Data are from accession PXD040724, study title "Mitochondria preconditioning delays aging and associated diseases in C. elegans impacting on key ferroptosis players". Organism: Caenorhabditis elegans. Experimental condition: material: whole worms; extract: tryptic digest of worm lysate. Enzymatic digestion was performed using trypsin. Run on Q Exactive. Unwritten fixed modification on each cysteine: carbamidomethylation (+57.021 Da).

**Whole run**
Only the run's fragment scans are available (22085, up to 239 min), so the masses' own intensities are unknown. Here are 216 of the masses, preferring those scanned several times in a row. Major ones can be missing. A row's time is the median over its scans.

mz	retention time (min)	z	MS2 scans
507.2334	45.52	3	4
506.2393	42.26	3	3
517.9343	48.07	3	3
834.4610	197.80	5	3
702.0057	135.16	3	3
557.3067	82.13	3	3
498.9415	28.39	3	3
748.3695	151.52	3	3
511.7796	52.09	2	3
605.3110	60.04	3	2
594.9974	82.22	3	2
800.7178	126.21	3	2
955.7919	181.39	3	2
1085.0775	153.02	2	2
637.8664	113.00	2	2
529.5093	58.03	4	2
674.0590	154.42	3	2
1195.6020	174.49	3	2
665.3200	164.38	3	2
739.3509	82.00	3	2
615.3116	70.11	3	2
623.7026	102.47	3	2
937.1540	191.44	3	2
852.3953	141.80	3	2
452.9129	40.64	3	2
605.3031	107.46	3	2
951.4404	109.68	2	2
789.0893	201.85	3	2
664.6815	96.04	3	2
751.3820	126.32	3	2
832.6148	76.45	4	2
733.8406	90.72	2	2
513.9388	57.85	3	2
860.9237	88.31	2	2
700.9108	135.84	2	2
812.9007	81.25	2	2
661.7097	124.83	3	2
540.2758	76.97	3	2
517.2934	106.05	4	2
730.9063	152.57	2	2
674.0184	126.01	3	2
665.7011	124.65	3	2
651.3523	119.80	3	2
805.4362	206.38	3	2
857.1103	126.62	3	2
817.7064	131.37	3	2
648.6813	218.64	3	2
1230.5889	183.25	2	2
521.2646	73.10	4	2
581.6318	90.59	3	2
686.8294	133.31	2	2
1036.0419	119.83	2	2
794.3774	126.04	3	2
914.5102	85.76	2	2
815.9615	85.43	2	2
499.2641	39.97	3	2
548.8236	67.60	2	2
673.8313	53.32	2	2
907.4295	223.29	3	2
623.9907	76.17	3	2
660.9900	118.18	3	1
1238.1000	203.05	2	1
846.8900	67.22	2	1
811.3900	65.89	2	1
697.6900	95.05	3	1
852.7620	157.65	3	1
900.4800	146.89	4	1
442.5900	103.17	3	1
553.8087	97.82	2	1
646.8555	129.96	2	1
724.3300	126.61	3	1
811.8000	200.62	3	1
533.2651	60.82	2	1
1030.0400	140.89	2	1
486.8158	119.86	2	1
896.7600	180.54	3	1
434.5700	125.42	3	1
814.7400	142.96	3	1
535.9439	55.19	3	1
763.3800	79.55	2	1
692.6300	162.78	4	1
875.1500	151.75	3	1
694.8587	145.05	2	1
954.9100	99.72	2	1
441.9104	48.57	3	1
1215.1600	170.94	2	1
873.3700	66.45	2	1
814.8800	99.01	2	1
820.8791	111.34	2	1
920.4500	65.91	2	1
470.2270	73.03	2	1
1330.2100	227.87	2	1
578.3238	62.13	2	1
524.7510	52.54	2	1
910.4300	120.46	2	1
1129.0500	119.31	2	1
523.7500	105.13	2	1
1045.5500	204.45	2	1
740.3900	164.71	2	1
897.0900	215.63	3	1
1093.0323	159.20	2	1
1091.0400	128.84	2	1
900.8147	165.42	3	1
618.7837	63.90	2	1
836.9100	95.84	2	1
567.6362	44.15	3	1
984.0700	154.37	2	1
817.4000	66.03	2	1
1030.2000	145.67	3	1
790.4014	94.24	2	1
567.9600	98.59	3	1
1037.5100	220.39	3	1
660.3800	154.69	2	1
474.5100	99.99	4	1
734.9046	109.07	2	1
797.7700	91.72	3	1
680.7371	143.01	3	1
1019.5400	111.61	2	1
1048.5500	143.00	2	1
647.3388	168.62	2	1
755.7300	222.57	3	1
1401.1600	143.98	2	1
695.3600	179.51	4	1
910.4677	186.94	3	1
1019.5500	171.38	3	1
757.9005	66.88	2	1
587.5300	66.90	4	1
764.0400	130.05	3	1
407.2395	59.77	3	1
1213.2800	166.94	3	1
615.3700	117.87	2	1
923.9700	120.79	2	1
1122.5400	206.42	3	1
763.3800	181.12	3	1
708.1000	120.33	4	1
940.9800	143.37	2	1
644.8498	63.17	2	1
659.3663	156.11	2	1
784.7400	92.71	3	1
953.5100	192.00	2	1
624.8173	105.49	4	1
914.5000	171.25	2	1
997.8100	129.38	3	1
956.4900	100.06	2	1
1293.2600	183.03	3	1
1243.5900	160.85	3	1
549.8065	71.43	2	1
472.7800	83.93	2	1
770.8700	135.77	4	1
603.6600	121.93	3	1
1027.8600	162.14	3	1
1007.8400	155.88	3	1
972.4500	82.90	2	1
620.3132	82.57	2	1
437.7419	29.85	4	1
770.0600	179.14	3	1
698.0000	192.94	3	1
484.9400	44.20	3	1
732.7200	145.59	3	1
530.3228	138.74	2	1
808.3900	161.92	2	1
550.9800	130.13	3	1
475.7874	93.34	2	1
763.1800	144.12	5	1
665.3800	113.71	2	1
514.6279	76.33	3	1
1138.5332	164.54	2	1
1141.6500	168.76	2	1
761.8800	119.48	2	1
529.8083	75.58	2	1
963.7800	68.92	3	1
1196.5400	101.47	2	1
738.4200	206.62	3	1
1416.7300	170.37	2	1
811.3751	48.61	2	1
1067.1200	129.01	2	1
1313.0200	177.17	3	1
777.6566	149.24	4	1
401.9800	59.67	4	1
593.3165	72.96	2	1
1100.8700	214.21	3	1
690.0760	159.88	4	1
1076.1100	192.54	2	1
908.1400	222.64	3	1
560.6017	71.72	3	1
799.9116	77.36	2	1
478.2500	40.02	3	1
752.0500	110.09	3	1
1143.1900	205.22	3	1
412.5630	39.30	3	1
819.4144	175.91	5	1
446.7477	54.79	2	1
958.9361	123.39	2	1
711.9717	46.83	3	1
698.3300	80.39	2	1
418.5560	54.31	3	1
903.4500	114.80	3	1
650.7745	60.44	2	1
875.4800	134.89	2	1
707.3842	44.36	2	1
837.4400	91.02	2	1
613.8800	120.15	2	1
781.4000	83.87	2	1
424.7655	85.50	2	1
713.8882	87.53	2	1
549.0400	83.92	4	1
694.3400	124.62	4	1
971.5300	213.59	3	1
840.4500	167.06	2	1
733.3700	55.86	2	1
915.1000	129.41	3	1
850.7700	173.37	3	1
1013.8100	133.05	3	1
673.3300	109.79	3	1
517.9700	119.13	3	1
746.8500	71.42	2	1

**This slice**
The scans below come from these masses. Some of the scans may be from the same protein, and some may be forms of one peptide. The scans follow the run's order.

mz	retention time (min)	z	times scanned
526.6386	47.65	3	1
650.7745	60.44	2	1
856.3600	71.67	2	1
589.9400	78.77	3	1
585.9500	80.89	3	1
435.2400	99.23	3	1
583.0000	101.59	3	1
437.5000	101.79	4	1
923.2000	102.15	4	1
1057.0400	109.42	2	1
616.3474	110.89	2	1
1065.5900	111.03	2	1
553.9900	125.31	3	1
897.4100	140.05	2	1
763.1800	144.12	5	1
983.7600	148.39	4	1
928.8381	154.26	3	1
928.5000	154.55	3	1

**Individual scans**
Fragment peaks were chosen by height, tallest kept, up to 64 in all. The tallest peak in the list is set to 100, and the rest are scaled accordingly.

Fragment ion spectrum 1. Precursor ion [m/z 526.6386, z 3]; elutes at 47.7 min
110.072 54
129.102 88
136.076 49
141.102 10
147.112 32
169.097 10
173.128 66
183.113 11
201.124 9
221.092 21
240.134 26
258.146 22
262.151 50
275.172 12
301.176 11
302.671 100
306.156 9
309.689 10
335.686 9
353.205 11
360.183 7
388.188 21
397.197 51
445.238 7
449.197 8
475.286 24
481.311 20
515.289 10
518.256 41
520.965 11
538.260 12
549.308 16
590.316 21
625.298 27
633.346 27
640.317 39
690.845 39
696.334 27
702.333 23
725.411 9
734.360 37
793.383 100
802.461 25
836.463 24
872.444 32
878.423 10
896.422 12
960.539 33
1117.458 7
Call: KALPAHSAVLDSLQK (high)
From: ATP synthase subunit d, mitochondrial (atp-5, Q17763)
Fragment assignments:
110.072 54 H immonium
129.102 88 y1-H2O
136.076 49 ?
141.102 10 ?
147.112 32 y1
169.097 10 ?
173.128 66 ?
183.113 11 b2-NH3
201.124 9 ?
221.092 21 ?
240.134 26 ?
258.146 22 y2-NH3
262.151 50 ?
275.172 12 y2
301.176 11 b6-NH3^2+
302.671 100 ?
306.156 9 int. PAH
309.689 10 b6^2+
335.686 9 ?
353.205 11 b7^2+
360.183 7 ?
388.188 21 ?
397.197 51 ?
445.238 7 ?
449.197 8 ?
475.286 24 y4
481.311 20 b5
515.289 10 ?
518.256 41 ?
520.965 11 parent-NH3^3+
538.260 12 ?
549.308 16 y10^2+
590.316 21 y5
625.298 27 ?
633.346 27 y12^2+
640.317 39 ?
690.845 39 ?
696.334 27 ?
702.333 23 ?
725.411 9 y14^2+
734.360 37 ?
793.383 100 ?
802.461 25 y7
836.463 24 ?
872.444 32 ?
878.423 10 ?
896.422 12 ?
960.539 33 y9
1117.458 7 ?

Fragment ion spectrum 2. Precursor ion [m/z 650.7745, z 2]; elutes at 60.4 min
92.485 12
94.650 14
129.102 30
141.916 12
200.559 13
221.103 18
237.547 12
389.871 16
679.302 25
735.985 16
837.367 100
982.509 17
Call: DSNFGTACICR (low)
From: Protein BUD31 homolog (bud-31, P34313), if the peptide is right
Fragment assignments:
92.485 12 ?
94.650 14 ?
129.102 30 ?
141.916 12 ?
200.559 13 ?
221.103 18 ?
237.547 12 ?
389.871 16 ?
679.302 25 y5
735.985 16 ?
837.367 100 y7
982.509 17 ?

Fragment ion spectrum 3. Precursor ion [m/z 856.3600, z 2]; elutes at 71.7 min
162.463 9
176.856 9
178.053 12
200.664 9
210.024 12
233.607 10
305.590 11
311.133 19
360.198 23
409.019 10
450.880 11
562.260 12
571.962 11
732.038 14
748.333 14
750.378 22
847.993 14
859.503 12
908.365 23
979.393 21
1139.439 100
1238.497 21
Call: LGDSTVCACWSDQGR (high)
From: Glutamate-rich WD repeat-containing protein 1 (grwd-1, Q9N393)
Fragment assignments:
162.463 9 ?
176.856 9 ?
178.053 12 ?
200.664 9 ?
210.024 12 ?
233.607 10 ?
305.590 11 ?
311.133 19 ?
360.198 23 y3
409.019 10 ?
450.880 11 ?
562.260 12 y5
571.962 11 ?
732.038 14 ?
748.333 14 y6
750.378 22 ?
847.993 14 ?
859.503 12 ?
908.365 23 y7
979.393 21 y8
1139.439 100 y9
1238.497 21 y10

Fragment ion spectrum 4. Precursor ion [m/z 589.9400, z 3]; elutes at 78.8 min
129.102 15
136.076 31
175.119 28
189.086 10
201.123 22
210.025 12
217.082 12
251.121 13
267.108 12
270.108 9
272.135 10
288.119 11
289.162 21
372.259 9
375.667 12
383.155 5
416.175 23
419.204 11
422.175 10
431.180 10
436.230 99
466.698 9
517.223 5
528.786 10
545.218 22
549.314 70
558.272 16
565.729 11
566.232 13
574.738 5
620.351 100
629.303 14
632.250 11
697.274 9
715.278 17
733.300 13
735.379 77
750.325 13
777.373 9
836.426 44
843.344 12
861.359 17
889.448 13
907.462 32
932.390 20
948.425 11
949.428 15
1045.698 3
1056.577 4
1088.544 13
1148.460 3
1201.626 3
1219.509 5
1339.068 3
Call: MFHESTQATDALFNR (high)
From: formate--tetrahydrofolate ligase (CELE_K07E3.4, Q21284)
Fragment assignments:
129.102 15 ?
136.076 31 ?
175.119 28 y1
189.086 10 int. ST
201.123 22 ?
210.025 12 ?
217.082 12 int. ES
251.121 13 a2
267.108 12 int. HE
270.108 9 int. ATD-H2O
272.135 10 y2-NH3
288.119 11 int. ATD
289.162 21 y2
372.259 9 ?
375.667 12 ?
383.155 5 ?
416.175 23 b3
419.204 11 y3-NH3
422.175 10 b7-H2O^2+
431.180 10 b7^2+
436.230 99 y3
466.698 9 b8^2+
517.223 5 b9^2+
528.786 10 ?
545.218 22 b4
549.314 70 y4
558.272 16 ?
565.729 11 b10-H2O^2+
566.232 13 b10-H2O^2+ isotope
574.738 5 b10^2+
620.351 100 y5
629.303 14 ?
632.250 11 b5
697.274 9 ?
715.278 17 ?
733.300 13 b6
735.379 77 y6
750.325 13 ?
777.373 9 ?
836.426 44 y7
843.344 12 b7-H2O
861.359 17 b7
889.448 13 y8-H2O
907.462 32 y8
932.390 20 b8
948.425 11 ?
949.428 15 ?
1045.698 3 ?
1056.577 4 ?
1088.544 13 ?
1148.460 3 b10
1201.626 3 ?
1219.509 5 b11
1339.068 3 ?

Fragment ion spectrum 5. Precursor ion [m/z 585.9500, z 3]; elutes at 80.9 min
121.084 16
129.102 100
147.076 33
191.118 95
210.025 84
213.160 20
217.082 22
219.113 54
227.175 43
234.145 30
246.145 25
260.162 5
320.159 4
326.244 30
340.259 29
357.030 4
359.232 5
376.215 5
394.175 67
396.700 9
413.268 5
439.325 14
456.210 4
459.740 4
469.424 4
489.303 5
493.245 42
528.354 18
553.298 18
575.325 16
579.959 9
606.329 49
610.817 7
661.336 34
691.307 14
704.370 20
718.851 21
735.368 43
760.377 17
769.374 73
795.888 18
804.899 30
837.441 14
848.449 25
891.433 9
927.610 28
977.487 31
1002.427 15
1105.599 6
Call: FATDTDKELELVCSK (fairly high)
From: formate--tetrahydrofolate ligase (CELE_K07E3.4, Q21284)
Fragment assignments:
121.084 16 ?
129.102 100 y1-H2O
147.076 33 ?
191.118 95 a2
210.025 84 ?
213.160 20 int. LV
217.082 22 int. TD
219.113 54 b2
227.175 43 ?
234.145 30 y2
246.145 25 ?
260.162 5 ?
320.159 4 b3
326.244 30 ?
340.259 29 ?
357.030 4 ?
359.232 5 ?
376.215 5 ?
394.175 67 y3
396.700 9 ?
413.268 5 ?
439.325 14 ?
456.210 4 ?
459.740 4 ?
469.424 4 ?
489.303 5 ?
493.245 42 y4
528.354 18 ?
553.298 18 y9^2+
575.325 16 ?
579.959 9 parent-H2O^3+
606.329 49 y5
610.817 7 y10^2+
661.336 34 y11^2+
691.307 14 ?
704.370 20 ?
718.851 21 y12^2+
735.368 43 y6
760.377 17 y13-H2O^2+
769.374 73 y13^2+
795.888 18 y14-H2O^2+
804.899 30 y14^2+
837.441 14 ?
848.449 25 y7
891.433 9 ?
927.610 28 ?
977.487 31 y8
1002.427 15 ?
1105.599 6 y9

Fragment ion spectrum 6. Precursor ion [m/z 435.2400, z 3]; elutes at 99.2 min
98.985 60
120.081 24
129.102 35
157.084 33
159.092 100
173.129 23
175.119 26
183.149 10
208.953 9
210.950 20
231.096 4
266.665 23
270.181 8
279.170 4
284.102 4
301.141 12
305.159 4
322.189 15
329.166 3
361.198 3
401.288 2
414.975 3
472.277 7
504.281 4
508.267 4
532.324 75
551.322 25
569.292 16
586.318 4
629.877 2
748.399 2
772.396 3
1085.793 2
Call: KTEINWPIFR (fairly high)
From: Protein BUD31 homolog (bud-31, P34313)
Fragment assignments:
98.985 60 ?
120.081 24 F immonium
129.102 35 ?
157.084 33 ?
159.092 100 W immonium
173.129 23 ?
175.119 26 y1
183.149 10 ?
208.953 9 ?
210.950 20 ?
231.096 4 int. TE
266.665 23 y4^2+
270.181 8 ?
279.170 4 ?
284.102 4 ?
301.141 12 ?
305.159 4 y2-NH3
322.189 15 y2
329.166 3 ?
361.198 3 ?
401.288 2 ?
414.975 3 ?
472.277 7 b4
504.281 4 ?
508.267 4 ?
532.324 75 y4
551.322 25 ?
569.292 16 b5-NH3
586.318 4 b5
629.877 2 ?
748.399 2 ?
772.396 3 b6
1085.793 2 ?

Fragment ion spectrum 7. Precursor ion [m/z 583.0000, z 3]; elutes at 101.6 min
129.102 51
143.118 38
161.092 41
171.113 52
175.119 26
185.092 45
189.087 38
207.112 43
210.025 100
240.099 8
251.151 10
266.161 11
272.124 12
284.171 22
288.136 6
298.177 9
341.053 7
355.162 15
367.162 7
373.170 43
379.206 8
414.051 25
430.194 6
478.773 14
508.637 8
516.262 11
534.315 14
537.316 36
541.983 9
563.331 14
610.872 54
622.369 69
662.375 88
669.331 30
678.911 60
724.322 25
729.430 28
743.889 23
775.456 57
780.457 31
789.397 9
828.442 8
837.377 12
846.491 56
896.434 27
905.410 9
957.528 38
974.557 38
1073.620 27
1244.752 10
Call: STTTIGLVQALGAHLHK (high)
From: formate--tetrahydrofolate ligase (CELE_K07E3.4, Q21284)
Fragment assignments:
129.102 51 y1-H2O
143.118 38 int. IG-CO
161.092 41 a2
171.113 52 int. IG
175.119 26 ?
185.092 45 ?
189.087 38 b2
207.112 43 ?
210.025 100 ?
240.099 8 ?
251.151 10 int. HL
266.161 11 y2-H2O
272.124 12 b3-H2O
284.171 22 y2
288.136 6 ?
298.177 9 ?
341.053 7 ?
355.162 15 ?
367.162 7 ?
373.170 43 b4-H2O
379.206 8 int. LGAH
414.051 25 ?
430.194 6 ?
478.773 14 ?
508.637 8 ?
516.262 11 ?
534.315 14 y4
537.316 36 y10^2+
541.983 9 ?
563.331 14 ?
610.872 54 ?
622.369 69 y12^2+
662.375 88 y6
669.331 30 ?
678.911 60 y13^2+
724.322 25 ?
729.430 28 y14^2+
743.889 23 ?
775.456 57 y7
780.457 31 ?
789.397 9 ?
828.442 8 ?
837.377 12 ?
846.491 56 y8
896.434 27 ?
905.410 9 ?
957.528 38 y9-NH3
974.557 38 y9
1073.620 27 y10
1244.752 10 ?

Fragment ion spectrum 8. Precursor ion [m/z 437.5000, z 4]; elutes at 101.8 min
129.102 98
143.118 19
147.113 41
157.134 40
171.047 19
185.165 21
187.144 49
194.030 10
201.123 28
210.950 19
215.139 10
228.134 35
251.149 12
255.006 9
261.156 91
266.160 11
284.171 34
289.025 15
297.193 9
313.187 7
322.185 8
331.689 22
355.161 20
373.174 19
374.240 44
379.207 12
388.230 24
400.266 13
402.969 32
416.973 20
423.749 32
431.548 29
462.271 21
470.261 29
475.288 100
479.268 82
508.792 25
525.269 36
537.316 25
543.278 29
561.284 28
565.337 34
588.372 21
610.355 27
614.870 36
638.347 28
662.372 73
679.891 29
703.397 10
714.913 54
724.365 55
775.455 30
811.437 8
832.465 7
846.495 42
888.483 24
The same neutral mass as scan 7, in a different charge state and at about the same time. Recurring here: that scan's y2, y6, y7, y8 and y10^2+.
Call: STTTIGLVQALGAHLHK (fairly high)
From: formate--tetrahydrofolate ligase (CELE_K07E3.4, Q21284)
Fragment assignments:
129.102 98 y1-H2O
143.118 19 ?
147.113 41 y1
157.134 40 ?
171.047 19 ?
185.165 21 ?
187.144 49 ?
194.030 10 ?
201.123 28 ?
210.950 19 ?
215.139 10 ?
228.134 35 ?
251.149 12 ?
255.006 9 ?
261.156 91 ?
266.160 11 y2-H2O
284.171 34 y2
289.025 15 ?
297.193 9 ?
313.187 7 int. QAL
322.185 8 int. AHL
331.689 22 y6^2+
355.161 20 ?
373.174 19 b4-H2O
374.240 44 ?
379.207 12 int. LGAH
388.230 24 y7^2+
400.266 13 ?
402.969 32 ?
416.973 20 ?
423.749 32 y8^2+
431.548 29 ?
462.271 21 ?
470.261 29 ?
475.288 100 ?
479.268 82 y9-NH3^2+
508.792 25 ?
525.269 36 ?
537.316 25 y10^2+
543.278 29 b6-H2O
561.284 28 b6
565.337 34 ?
588.372 21 ?
610.355 27 ?
614.870 36 ?
638.347 28 ?
662.372 73 y6
679.891 29 ?
703.397 10 ?
714.913 54 ?
724.365 55 ?
775.455 30 y7
811.437 8 ?
832.465 7 ?
846.495 42 y8
888.483 24 ?
Probably co-isolated: SKVFFDITIGGK [z=3] - y3 261.156, y4 374.240, b4 462.271, y5 475.288, y6 588.372, y7 703.397, b6 724.365

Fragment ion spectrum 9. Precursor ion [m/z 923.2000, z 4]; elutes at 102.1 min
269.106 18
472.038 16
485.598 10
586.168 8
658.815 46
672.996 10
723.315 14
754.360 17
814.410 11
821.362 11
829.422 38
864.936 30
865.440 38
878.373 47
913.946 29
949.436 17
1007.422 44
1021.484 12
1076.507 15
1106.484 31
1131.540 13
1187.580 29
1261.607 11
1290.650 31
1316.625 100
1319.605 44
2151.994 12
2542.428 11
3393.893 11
Call: MHGGGPSVVAGAPLKHEYLDEN[+0.9840]IPLVEGGCDSNLR (low) or MHGGGPSVVAGAPLKHEYLDENIPLVEGGCDSNLR isolated at M+1 (very low)
Either deamidation, or the instrument picked a heavier isotope.
From: formate--tetrahydrofolate ligase (CELE_K07E3.4, Q21284)
Fragment assignments, taking the likeliest candidate:
269.106 18 b2
472.038 16 ?
485.598 10 ?
586.168 8 ?
658.815 46 y12^2+
672.996 10 b20^3+
723.315 14 b8
754.360 17 b22^3+
814.410 11 ?
821.362 11 y7
829.422 38 ?
864.936 30 ?
865.440 38 ?
878.373 47 y8
913.946 29 ?
949.436 17 ?
1007.422 44 y9
1021.484 12 b12
1076.507 15 ?
1106.484 31 y10
1131.540 13 ?
1187.580 29 b23^2+
1261.607 11 ?
1290.650 31 ?
1316.625 100 y12
1319.605 44 ?
2151.994 12 ?
2542.428 11 ?
3393.893 11 ?

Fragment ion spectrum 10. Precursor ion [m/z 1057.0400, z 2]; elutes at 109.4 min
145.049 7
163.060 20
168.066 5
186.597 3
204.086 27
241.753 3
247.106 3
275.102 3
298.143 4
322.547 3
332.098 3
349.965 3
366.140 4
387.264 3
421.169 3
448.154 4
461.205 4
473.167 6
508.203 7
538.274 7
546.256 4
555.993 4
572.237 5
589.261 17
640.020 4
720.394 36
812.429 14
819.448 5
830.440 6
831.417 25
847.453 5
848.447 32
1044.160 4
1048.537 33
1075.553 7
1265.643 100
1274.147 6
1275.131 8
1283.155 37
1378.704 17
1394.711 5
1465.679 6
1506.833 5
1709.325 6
Call: QYESVKIPYGEVPAEYLK (fairly high)
From: ATP synthase subunit d, mitochondrial (atp-5, Q17763)
Fragment assignments:
145.049 7 ?
163.060 20 ?
168.066 5 ?
186.597 3 ?
204.086 27 ?
241.753 3 ?
247.106 3 ?
275.102 3 b2-NH3
298.143 4 ?
322.547 3 ?
332.098 3 ?
349.965 3 ?
366.140 4 ?
387.264 3 ?
421.169 3 b3
448.154 4 ?
461.205 4 int. PAEY
473.167 6 ?
508.203 7 b4
538.274 7 ?
546.256 4 int. PYGEV
555.993 4 ?
572.237 5 ?
589.261 17 b5-H2O
640.020 4 ?
720.394 36 y6
812.429 14 ?
819.448 5 y7
830.440 6 b7-H2O
831.417 25 b7-NH3
847.453 5 ?
848.447 32 b7
1044.160 4 ?
1048.537 33 parent-NH3^2+
1075.553 7 ?
1265.643 100 y11
1274.147 6 ?
1275.131 8 ?
1283.155 37 ?
1378.704 17 y12
1394.711 5 ?
1465.679 6 ?
1506.833 5 y13
1709.325 6 ?

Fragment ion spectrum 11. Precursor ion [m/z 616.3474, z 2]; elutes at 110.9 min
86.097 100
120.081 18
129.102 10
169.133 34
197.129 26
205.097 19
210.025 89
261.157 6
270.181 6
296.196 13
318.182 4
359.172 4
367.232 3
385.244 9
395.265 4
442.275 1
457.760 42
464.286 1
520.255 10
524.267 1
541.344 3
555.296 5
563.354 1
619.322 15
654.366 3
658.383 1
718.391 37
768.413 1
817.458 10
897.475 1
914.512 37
Call: FGIPVVVCVNK (high)
From: formate--tetrahydrofolate ligase (CELE_K07E3.4, Q21284)
Fragment assignments:
86.097 100 L/I immonium
120.081 18 F immonium
129.102 10 y1-H2O
169.133 34 int. PV-CO
197.129 26 int. PV
205.097 19 b2
210.025 89 ?
261.157 6 y2
270.181 6 ?
296.196 13 int. PVV
318.182 4 b3
359.172 4 int. VVC
367.232 3 int. GIPV
385.244 9 ?
395.265 4 int. PVVV
442.275 1 ?
457.760 42 y8^2+
464.286 1 ?
520.255 10 y4
524.267 1 ?
541.344 3 ?
555.296 5 int. PVVVC
563.354 1 ?
619.322 15 y5
654.366 3 int. PVVVCV
658.383 1 ?
718.391 37 y6
768.413 1 ?
817.458 10 y7
897.475 1 ?
914.512 37 y8

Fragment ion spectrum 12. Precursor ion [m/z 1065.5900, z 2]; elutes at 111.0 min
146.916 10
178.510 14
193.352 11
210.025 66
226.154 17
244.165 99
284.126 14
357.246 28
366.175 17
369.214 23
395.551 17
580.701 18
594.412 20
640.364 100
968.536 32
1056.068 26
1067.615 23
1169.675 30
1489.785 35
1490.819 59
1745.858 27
Call: VKGVSGTFQSAVSQLPADLPK isolated at M+1 (fairly high)
From: ATP synthase subunit d, mitochondrial (atp-5, Q17763)
Fragment assignments:
146.916 10 ?
178.510 14 ?
193.352 11 ?
210.025 66 ?
226.154 17 y2-H2O
244.165 99 y2
284.126 14 ?
357.246 28 y3
366.175 17 ?
369.214 23 ?
395.551 17 ?
580.701 18 ?
594.412 20 ?
640.364 100 y6
968.536 32 y9
1056.068 26 parent-H2O^2+
1067.615 23 y10
1169.675 30 ?
1489.785 35 b15
1490.819 59 ?
1745.858 27 ?

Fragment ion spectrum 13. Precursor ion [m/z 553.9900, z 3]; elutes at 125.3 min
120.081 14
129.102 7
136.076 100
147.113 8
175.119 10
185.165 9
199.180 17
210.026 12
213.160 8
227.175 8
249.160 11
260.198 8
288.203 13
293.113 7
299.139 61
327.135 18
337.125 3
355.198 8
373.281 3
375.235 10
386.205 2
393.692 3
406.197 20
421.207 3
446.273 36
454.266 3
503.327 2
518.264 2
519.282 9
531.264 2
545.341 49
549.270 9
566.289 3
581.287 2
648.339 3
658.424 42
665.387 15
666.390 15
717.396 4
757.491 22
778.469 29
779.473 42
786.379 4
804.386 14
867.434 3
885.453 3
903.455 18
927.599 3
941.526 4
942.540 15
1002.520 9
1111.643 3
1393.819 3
Call: YSGLQPSAVVLVATVR (fairly high)
From: formate--tetrahydrofolate ligase (CELE_K07E3.4, Q21284)
Fragment assignments:
120.081 14 ?
129.102 7 ?
136.076 100 Y immonium
147.113 8 ?
175.119 10 y1
185.165 9 int. VL-CO
199.180 17 ?
210.026 12 ?
213.160 8 int. VL
227.175 8 ?
249.160 11 ?
260.198 8 ?
288.203 13 ?
293.113 7 ?
299.139 61 ?
327.135 18 ?
337.125 3 ?
355.198 8 int. PSAV
373.281 3 ?
375.235 10 y3
386.205 2 int. SGLQ
393.692 3 ?
406.197 20 ?
421.207 3 b4
446.273 36 y4
454.266 3 int. PSAVV
503.327 2 ?
518.264 2 ?
519.282 9 ?
531.264 2 ?
545.341 49 y5
549.270 9 b5
566.289 3 ?
581.287 2 ?
648.339 3 ?
658.424 42 y6
665.387 15 ?
666.390 15 ?
717.396 4 ?
757.491 22 y7
778.469 29 ?
779.473 42 ?
786.379 4 b8-H2O
804.386 14 b8
867.434 3 ?
885.453 3 b9-H2O
903.455 18 b9
927.599 3 y9
941.526 4 ?
942.540 15 ?
1002.520 9 b10
1111.643 3 ?
1393.819 3 ?

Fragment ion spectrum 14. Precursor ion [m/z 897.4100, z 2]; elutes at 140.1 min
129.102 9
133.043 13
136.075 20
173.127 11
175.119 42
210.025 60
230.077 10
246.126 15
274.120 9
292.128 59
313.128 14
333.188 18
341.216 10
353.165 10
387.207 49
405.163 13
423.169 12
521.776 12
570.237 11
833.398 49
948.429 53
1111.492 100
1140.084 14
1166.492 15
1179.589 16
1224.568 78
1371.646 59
Call: SGFMFLYDEEEIGTR (high)
From: Mitochondrial Ribosomal Protein, Small (mrps-30, O61818)
Fragment assignments:
129.102 9 ?
133.043 13 ?
136.075 20 Y immonium
173.127 11 ?
175.119 42 y1
210.025 60 ?
230.077 10 ?
246.126 15 ?
274.120 9 b3-H2O
292.128 59 b3
313.128 14 ?
333.188 18 y3
341.216 10 ?
353.165 10 ?
387.207 49 ?
405.163 13 b4-H2O
423.169 12 b4
521.776 12 ?
570.237 11 b5
833.398 49 y7
948.429 53 y8
1111.492 100 y9
1140.084 14 ?
1166.492 15 ?
1179.589 16 ?
1224.568 78 y10
1371.646 59 y11

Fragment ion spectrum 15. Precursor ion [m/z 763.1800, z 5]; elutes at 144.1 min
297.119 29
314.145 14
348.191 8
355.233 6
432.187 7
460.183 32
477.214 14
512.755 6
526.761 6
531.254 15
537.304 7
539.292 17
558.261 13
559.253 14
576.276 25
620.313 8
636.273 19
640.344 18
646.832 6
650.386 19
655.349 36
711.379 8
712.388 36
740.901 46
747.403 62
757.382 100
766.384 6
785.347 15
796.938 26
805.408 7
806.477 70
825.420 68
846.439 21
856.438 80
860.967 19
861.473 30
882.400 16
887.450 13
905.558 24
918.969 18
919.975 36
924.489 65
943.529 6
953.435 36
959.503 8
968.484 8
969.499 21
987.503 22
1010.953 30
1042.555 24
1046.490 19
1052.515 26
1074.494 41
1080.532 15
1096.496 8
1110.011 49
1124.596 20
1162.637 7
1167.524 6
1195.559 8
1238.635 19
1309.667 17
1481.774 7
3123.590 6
Call: AKEYGAFDAVVSEHWSQGGAGAVALANSLVNATTGHPK isolated at M+1 (medium) or AKEYGAFDAVVSEHWSQ[+0.9840]GGAGAVALANSLVNATTGHPK (very low)
Either deamidation, or the instrument picked a heavier isotope.
From: formate--tetrahydrofolate ligase (CELE_K07E3.4, Q21284)
Fragment assignments, taking the likeliest candidate:
297.119 29 ?
314.145 14 int. QGGA
348.191 8 ?
355.233 6 int. AVAL
432.187 7 ?
460.183 32 ?
477.214 14 b9^2+
512.755 6 ?
526.761 6 b10^2+
531.254 15 b5-H2O
537.304 7 ?
539.292 17 y5
558.261 13 ?
559.253 14 ?
576.276 25 ?
620.313 8 b6
636.273 19 ?
640.344 18 y6
646.832 6 y13-NH3^2+
650.386 19 ?
655.349 36 y13^2+
711.379 8 y7
712.388 36 y7 isotope
740.901 46 ?
747.403 62 y15^2+
757.382 100 ?
766.384 6 ?
785.347 15 ?
796.938 26 y16^2+
805.408 7 ?
806.477 70 ?
825.420 68 y8
846.439 21 ?
856.438 80 ?
860.967 19 y18^2+
861.473 30 y18^2+ isotope
882.400 16 b8
887.450 13 y27^3+
905.558 24 ?
918.969 18 ?
919.975 36 ?
924.489 65 y9
943.529 6 ?
953.435 36 b9
959.503 8 ?
968.484 8 ?
969.499 21 ?
987.503 22 ?
1010.953 30 ?
1042.555 24 ?
1046.490 19 ?
1052.515 26 b10
1074.494 41 b21^2+
1080.532 15 ?
1096.496 8 ?
1110.011 49 b22^2+
1124.596 20 y11
1162.637 7 ?
1167.524 6 ?
1195.559 8 ?
1238.635 19 y12
1309.667 17 y13
1481.774 7 ?
3123.590 6 ?

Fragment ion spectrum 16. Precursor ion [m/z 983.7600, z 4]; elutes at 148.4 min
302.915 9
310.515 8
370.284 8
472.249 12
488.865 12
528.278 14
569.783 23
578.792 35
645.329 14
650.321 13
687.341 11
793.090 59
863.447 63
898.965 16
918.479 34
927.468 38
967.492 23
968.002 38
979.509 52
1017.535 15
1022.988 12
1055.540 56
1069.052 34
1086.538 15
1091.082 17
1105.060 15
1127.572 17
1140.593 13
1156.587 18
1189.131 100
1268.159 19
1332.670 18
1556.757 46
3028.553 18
Call: DTVRPNLMQTLEGTPVFVHAGPFANIAHGQSSILADK (fairly high)
From: formate--tetrahydrofolate ligase (CELE_K07E3.4, Q21284)
Fragment assignments:
302.915 9 ?
310.515 8 ?
370.284 8 ?
472.249 12 b4
488.865 12 ?
528.278 14 b9^2+
569.783 23 b10-H2O^2+
578.792 35 b10^2+
645.329 14 y19^3+
650.321 13 ?
687.341 11 ?
793.090 59 ?
863.447 63 y17^2+
898.965 16 y18^2+
918.479 34 y9
927.468 38 b8
967.492 23 y19^2+
968.002 38 ?
979.509 52 parent-NH3^4+
1017.535 15 ?
1022.988 12 ?
1055.540 56 b9
1069.052 34 ?
1086.538 15 ?
1091.082 17 ?
1105.060 15 ?
1127.572 17 ?
1140.593 13 ?
1156.587 18 b10
1189.131 100 ?
1268.159 19 ?
1332.670 18 ?
1556.757 46 b14
3028.553 18 ?

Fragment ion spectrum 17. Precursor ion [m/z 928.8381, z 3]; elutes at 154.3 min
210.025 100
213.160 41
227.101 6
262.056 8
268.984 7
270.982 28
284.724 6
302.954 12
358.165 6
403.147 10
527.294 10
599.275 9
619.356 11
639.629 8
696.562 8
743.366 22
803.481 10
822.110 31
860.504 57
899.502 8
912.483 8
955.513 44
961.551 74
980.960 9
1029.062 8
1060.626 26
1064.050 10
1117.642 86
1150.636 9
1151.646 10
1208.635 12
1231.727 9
Call: IVIGSDKAGNPVTADDIGVTGALTVLMR isolated at M+1 (fairly high)
From: formate--tetrahydrofolate ligase (CELE_K07E3.4, Q21284)
Fragment assignments:
210.025 100 ?
213.160 41 b2
227.101 6 ?
262.056 8 ?
268.984 7 ?
270.982 28 ?
284.724 6 ?
302.954 12 ?
358.165 6 ?
403.147 10 int. TADD
527.294 10 ?
599.275 9 ?
619.356 11 y5
639.629 8 ?
696.562 8 ?
743.366 22 ?
803.481 10 y7
822.110 31 ?
860.504 57 y8
899.502 8 ?
912.483 8 ?
955.513 44 b10
961.551 74 y9
980.960 9 ?
1029.062 8 ?
1060.626 26 y10
1064.050 10 ?
1117.642 86 y11
1150.636 9 ?
1151.646 10 b12
1208.635 12 ?
1231.727 9 ?

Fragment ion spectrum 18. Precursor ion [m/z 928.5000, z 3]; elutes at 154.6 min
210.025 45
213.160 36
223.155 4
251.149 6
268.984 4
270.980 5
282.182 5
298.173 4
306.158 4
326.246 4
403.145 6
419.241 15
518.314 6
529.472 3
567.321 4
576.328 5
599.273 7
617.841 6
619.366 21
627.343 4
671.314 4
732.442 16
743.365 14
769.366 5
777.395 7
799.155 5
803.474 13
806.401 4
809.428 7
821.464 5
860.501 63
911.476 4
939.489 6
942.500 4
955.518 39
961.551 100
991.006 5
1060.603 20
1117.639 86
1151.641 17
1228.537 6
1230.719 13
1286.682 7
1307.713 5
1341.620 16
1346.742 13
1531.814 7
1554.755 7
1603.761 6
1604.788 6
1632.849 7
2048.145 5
Call: IVIGSDKAGNPVTADDIGVTGALTVLMR (high)
From: formate--tetrahydrofolate ligase (CELE_K07E3.4, Q21284)
Fragment assignments:
210.025 45 ?
213.160 36 b2
223.155 4 ?
251.149 6 y4-NH3^2+
268.984 4 ?
270.980 5 ?
282.182 5 ?
298.173 4 ?
306.158 4 y2
326.246 4 b3
403.145 6 int. TADD
419.241 15 y3
518.314 6 y4
529.472 3 ?
567.321 4 b6-H2O
576.328 5 b12^2+
599.273 7 ?
617.841 6 b13-H2O^2+
619.366 21 y5
627.343 4 ?
671.314 4 ?
732.442 16 y6
743.365 14 ?
769.366 5 ?
777.395 7 b16^2+
799.155 5 ?
803.474 13 y7
806.401 4 ?
809.428 7 ?
821.464 5 ?
860.501 63 y8
911.476 4 ?
939.489 6 ?
942.500 4 ?
955.518 39 b10
961.551 100 y9
991.006 5 b21^2+
1060.603 20 y10
1117.639 86 y11
1151.641 17 b12
1228.537 6 ?
1230.719 13 y12
1286.682 7 ?
1307.713 5 ?
1341.620 16 ?
1346.742 13 ?
1531.814 7 y15
1554.755 7 ?
1603.761 6 ?
1604.788 6 ?
1632.849 7 y16
2048.145 5 ?

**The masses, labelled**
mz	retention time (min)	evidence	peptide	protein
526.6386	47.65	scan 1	KALPAHSAVLDSLQK	atp-5
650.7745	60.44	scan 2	DSNFGTACICR (uncertain)	bud-31, if the peptide is right
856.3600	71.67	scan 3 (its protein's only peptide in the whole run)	LGDSTVCACWSDQGR	grwd-1 (rests on one peptide)
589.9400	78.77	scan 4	MFHESTQATDALFNR	formate--tetrahydrofolate ligase (Q21284)
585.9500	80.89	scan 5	FATDTDKELELVCSK	formate--tetrahydrofolate ligase (Q21284)
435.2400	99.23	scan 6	KTEINWPIFR	bud-31
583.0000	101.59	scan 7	STTTIGLVQALGAHLHK	formate--tetrahydrofolate ligase (Q21284)
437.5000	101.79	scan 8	STTTIGLVQALGAHLHK	formate--tetrahydrofolate ligase (Q21284)
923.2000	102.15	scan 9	MHGGGPSVVAGAPLKHEYLDEN[+0.9840]IPLVEGGCDSNLR (uncertain)	formate--tetrahydrofolate ligase (Q21284)
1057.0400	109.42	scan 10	QYESVKIPYGEVPAEYLK	atp-5
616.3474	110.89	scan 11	FGIPVVVCVNK	formate--tetrahydrofolate ligase (Q21284)
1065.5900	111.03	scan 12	VKGVSGTFQSAVSQLPADLPK isolated at M+1	atp-5
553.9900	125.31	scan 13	YSGLQPSAVVLVATVR	formate--tetrahydrofolate ligase (Q21284)
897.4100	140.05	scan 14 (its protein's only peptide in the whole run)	SGFMFLYDEEEIGTR	mrps-30 (rests on one peptide)
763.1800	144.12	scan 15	AKEYGAFDAVVSEHWSQGGAGAVALANSLVNATTGHPK isolated at M+1 (uncertain)	formate--tetrahydrofolate ligase (Q21284)
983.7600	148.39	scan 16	DTVRPNLMQTLEGTPVFVHAGPFANIAHGQSSILADK	formate--tetrahydrofolate ligase (Q21284)
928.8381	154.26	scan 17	IVIGSDKAGNPVTADDIGVTGALTVLMR isolated at M+1	formate--tetrahydrofolate ligase (Q21284)
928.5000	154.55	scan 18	IVIGSDKAGNPVTADDIGVTGALTVLMR	formate--tetrahydrofolate ligase (Q21284)

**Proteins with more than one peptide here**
- Scans 1, 10 and 12: 3 peptides of ATP synthase subunit d, mitochondrial (atp-5, Q17763). These scans cover residues 33-53 and 61-93 of its 191 residues.
- Scans 4, 5, 7, 8, 9, 11, 13, 15, 16, 17 and 18: 9 peptides of formate--tetrahydrofolate ligase (CELE_K07E3.4, Q21284). These scans cover residues 88-104, 165-179, 292-356, 390-405, 409-443 and 452-515 of its 640 residues.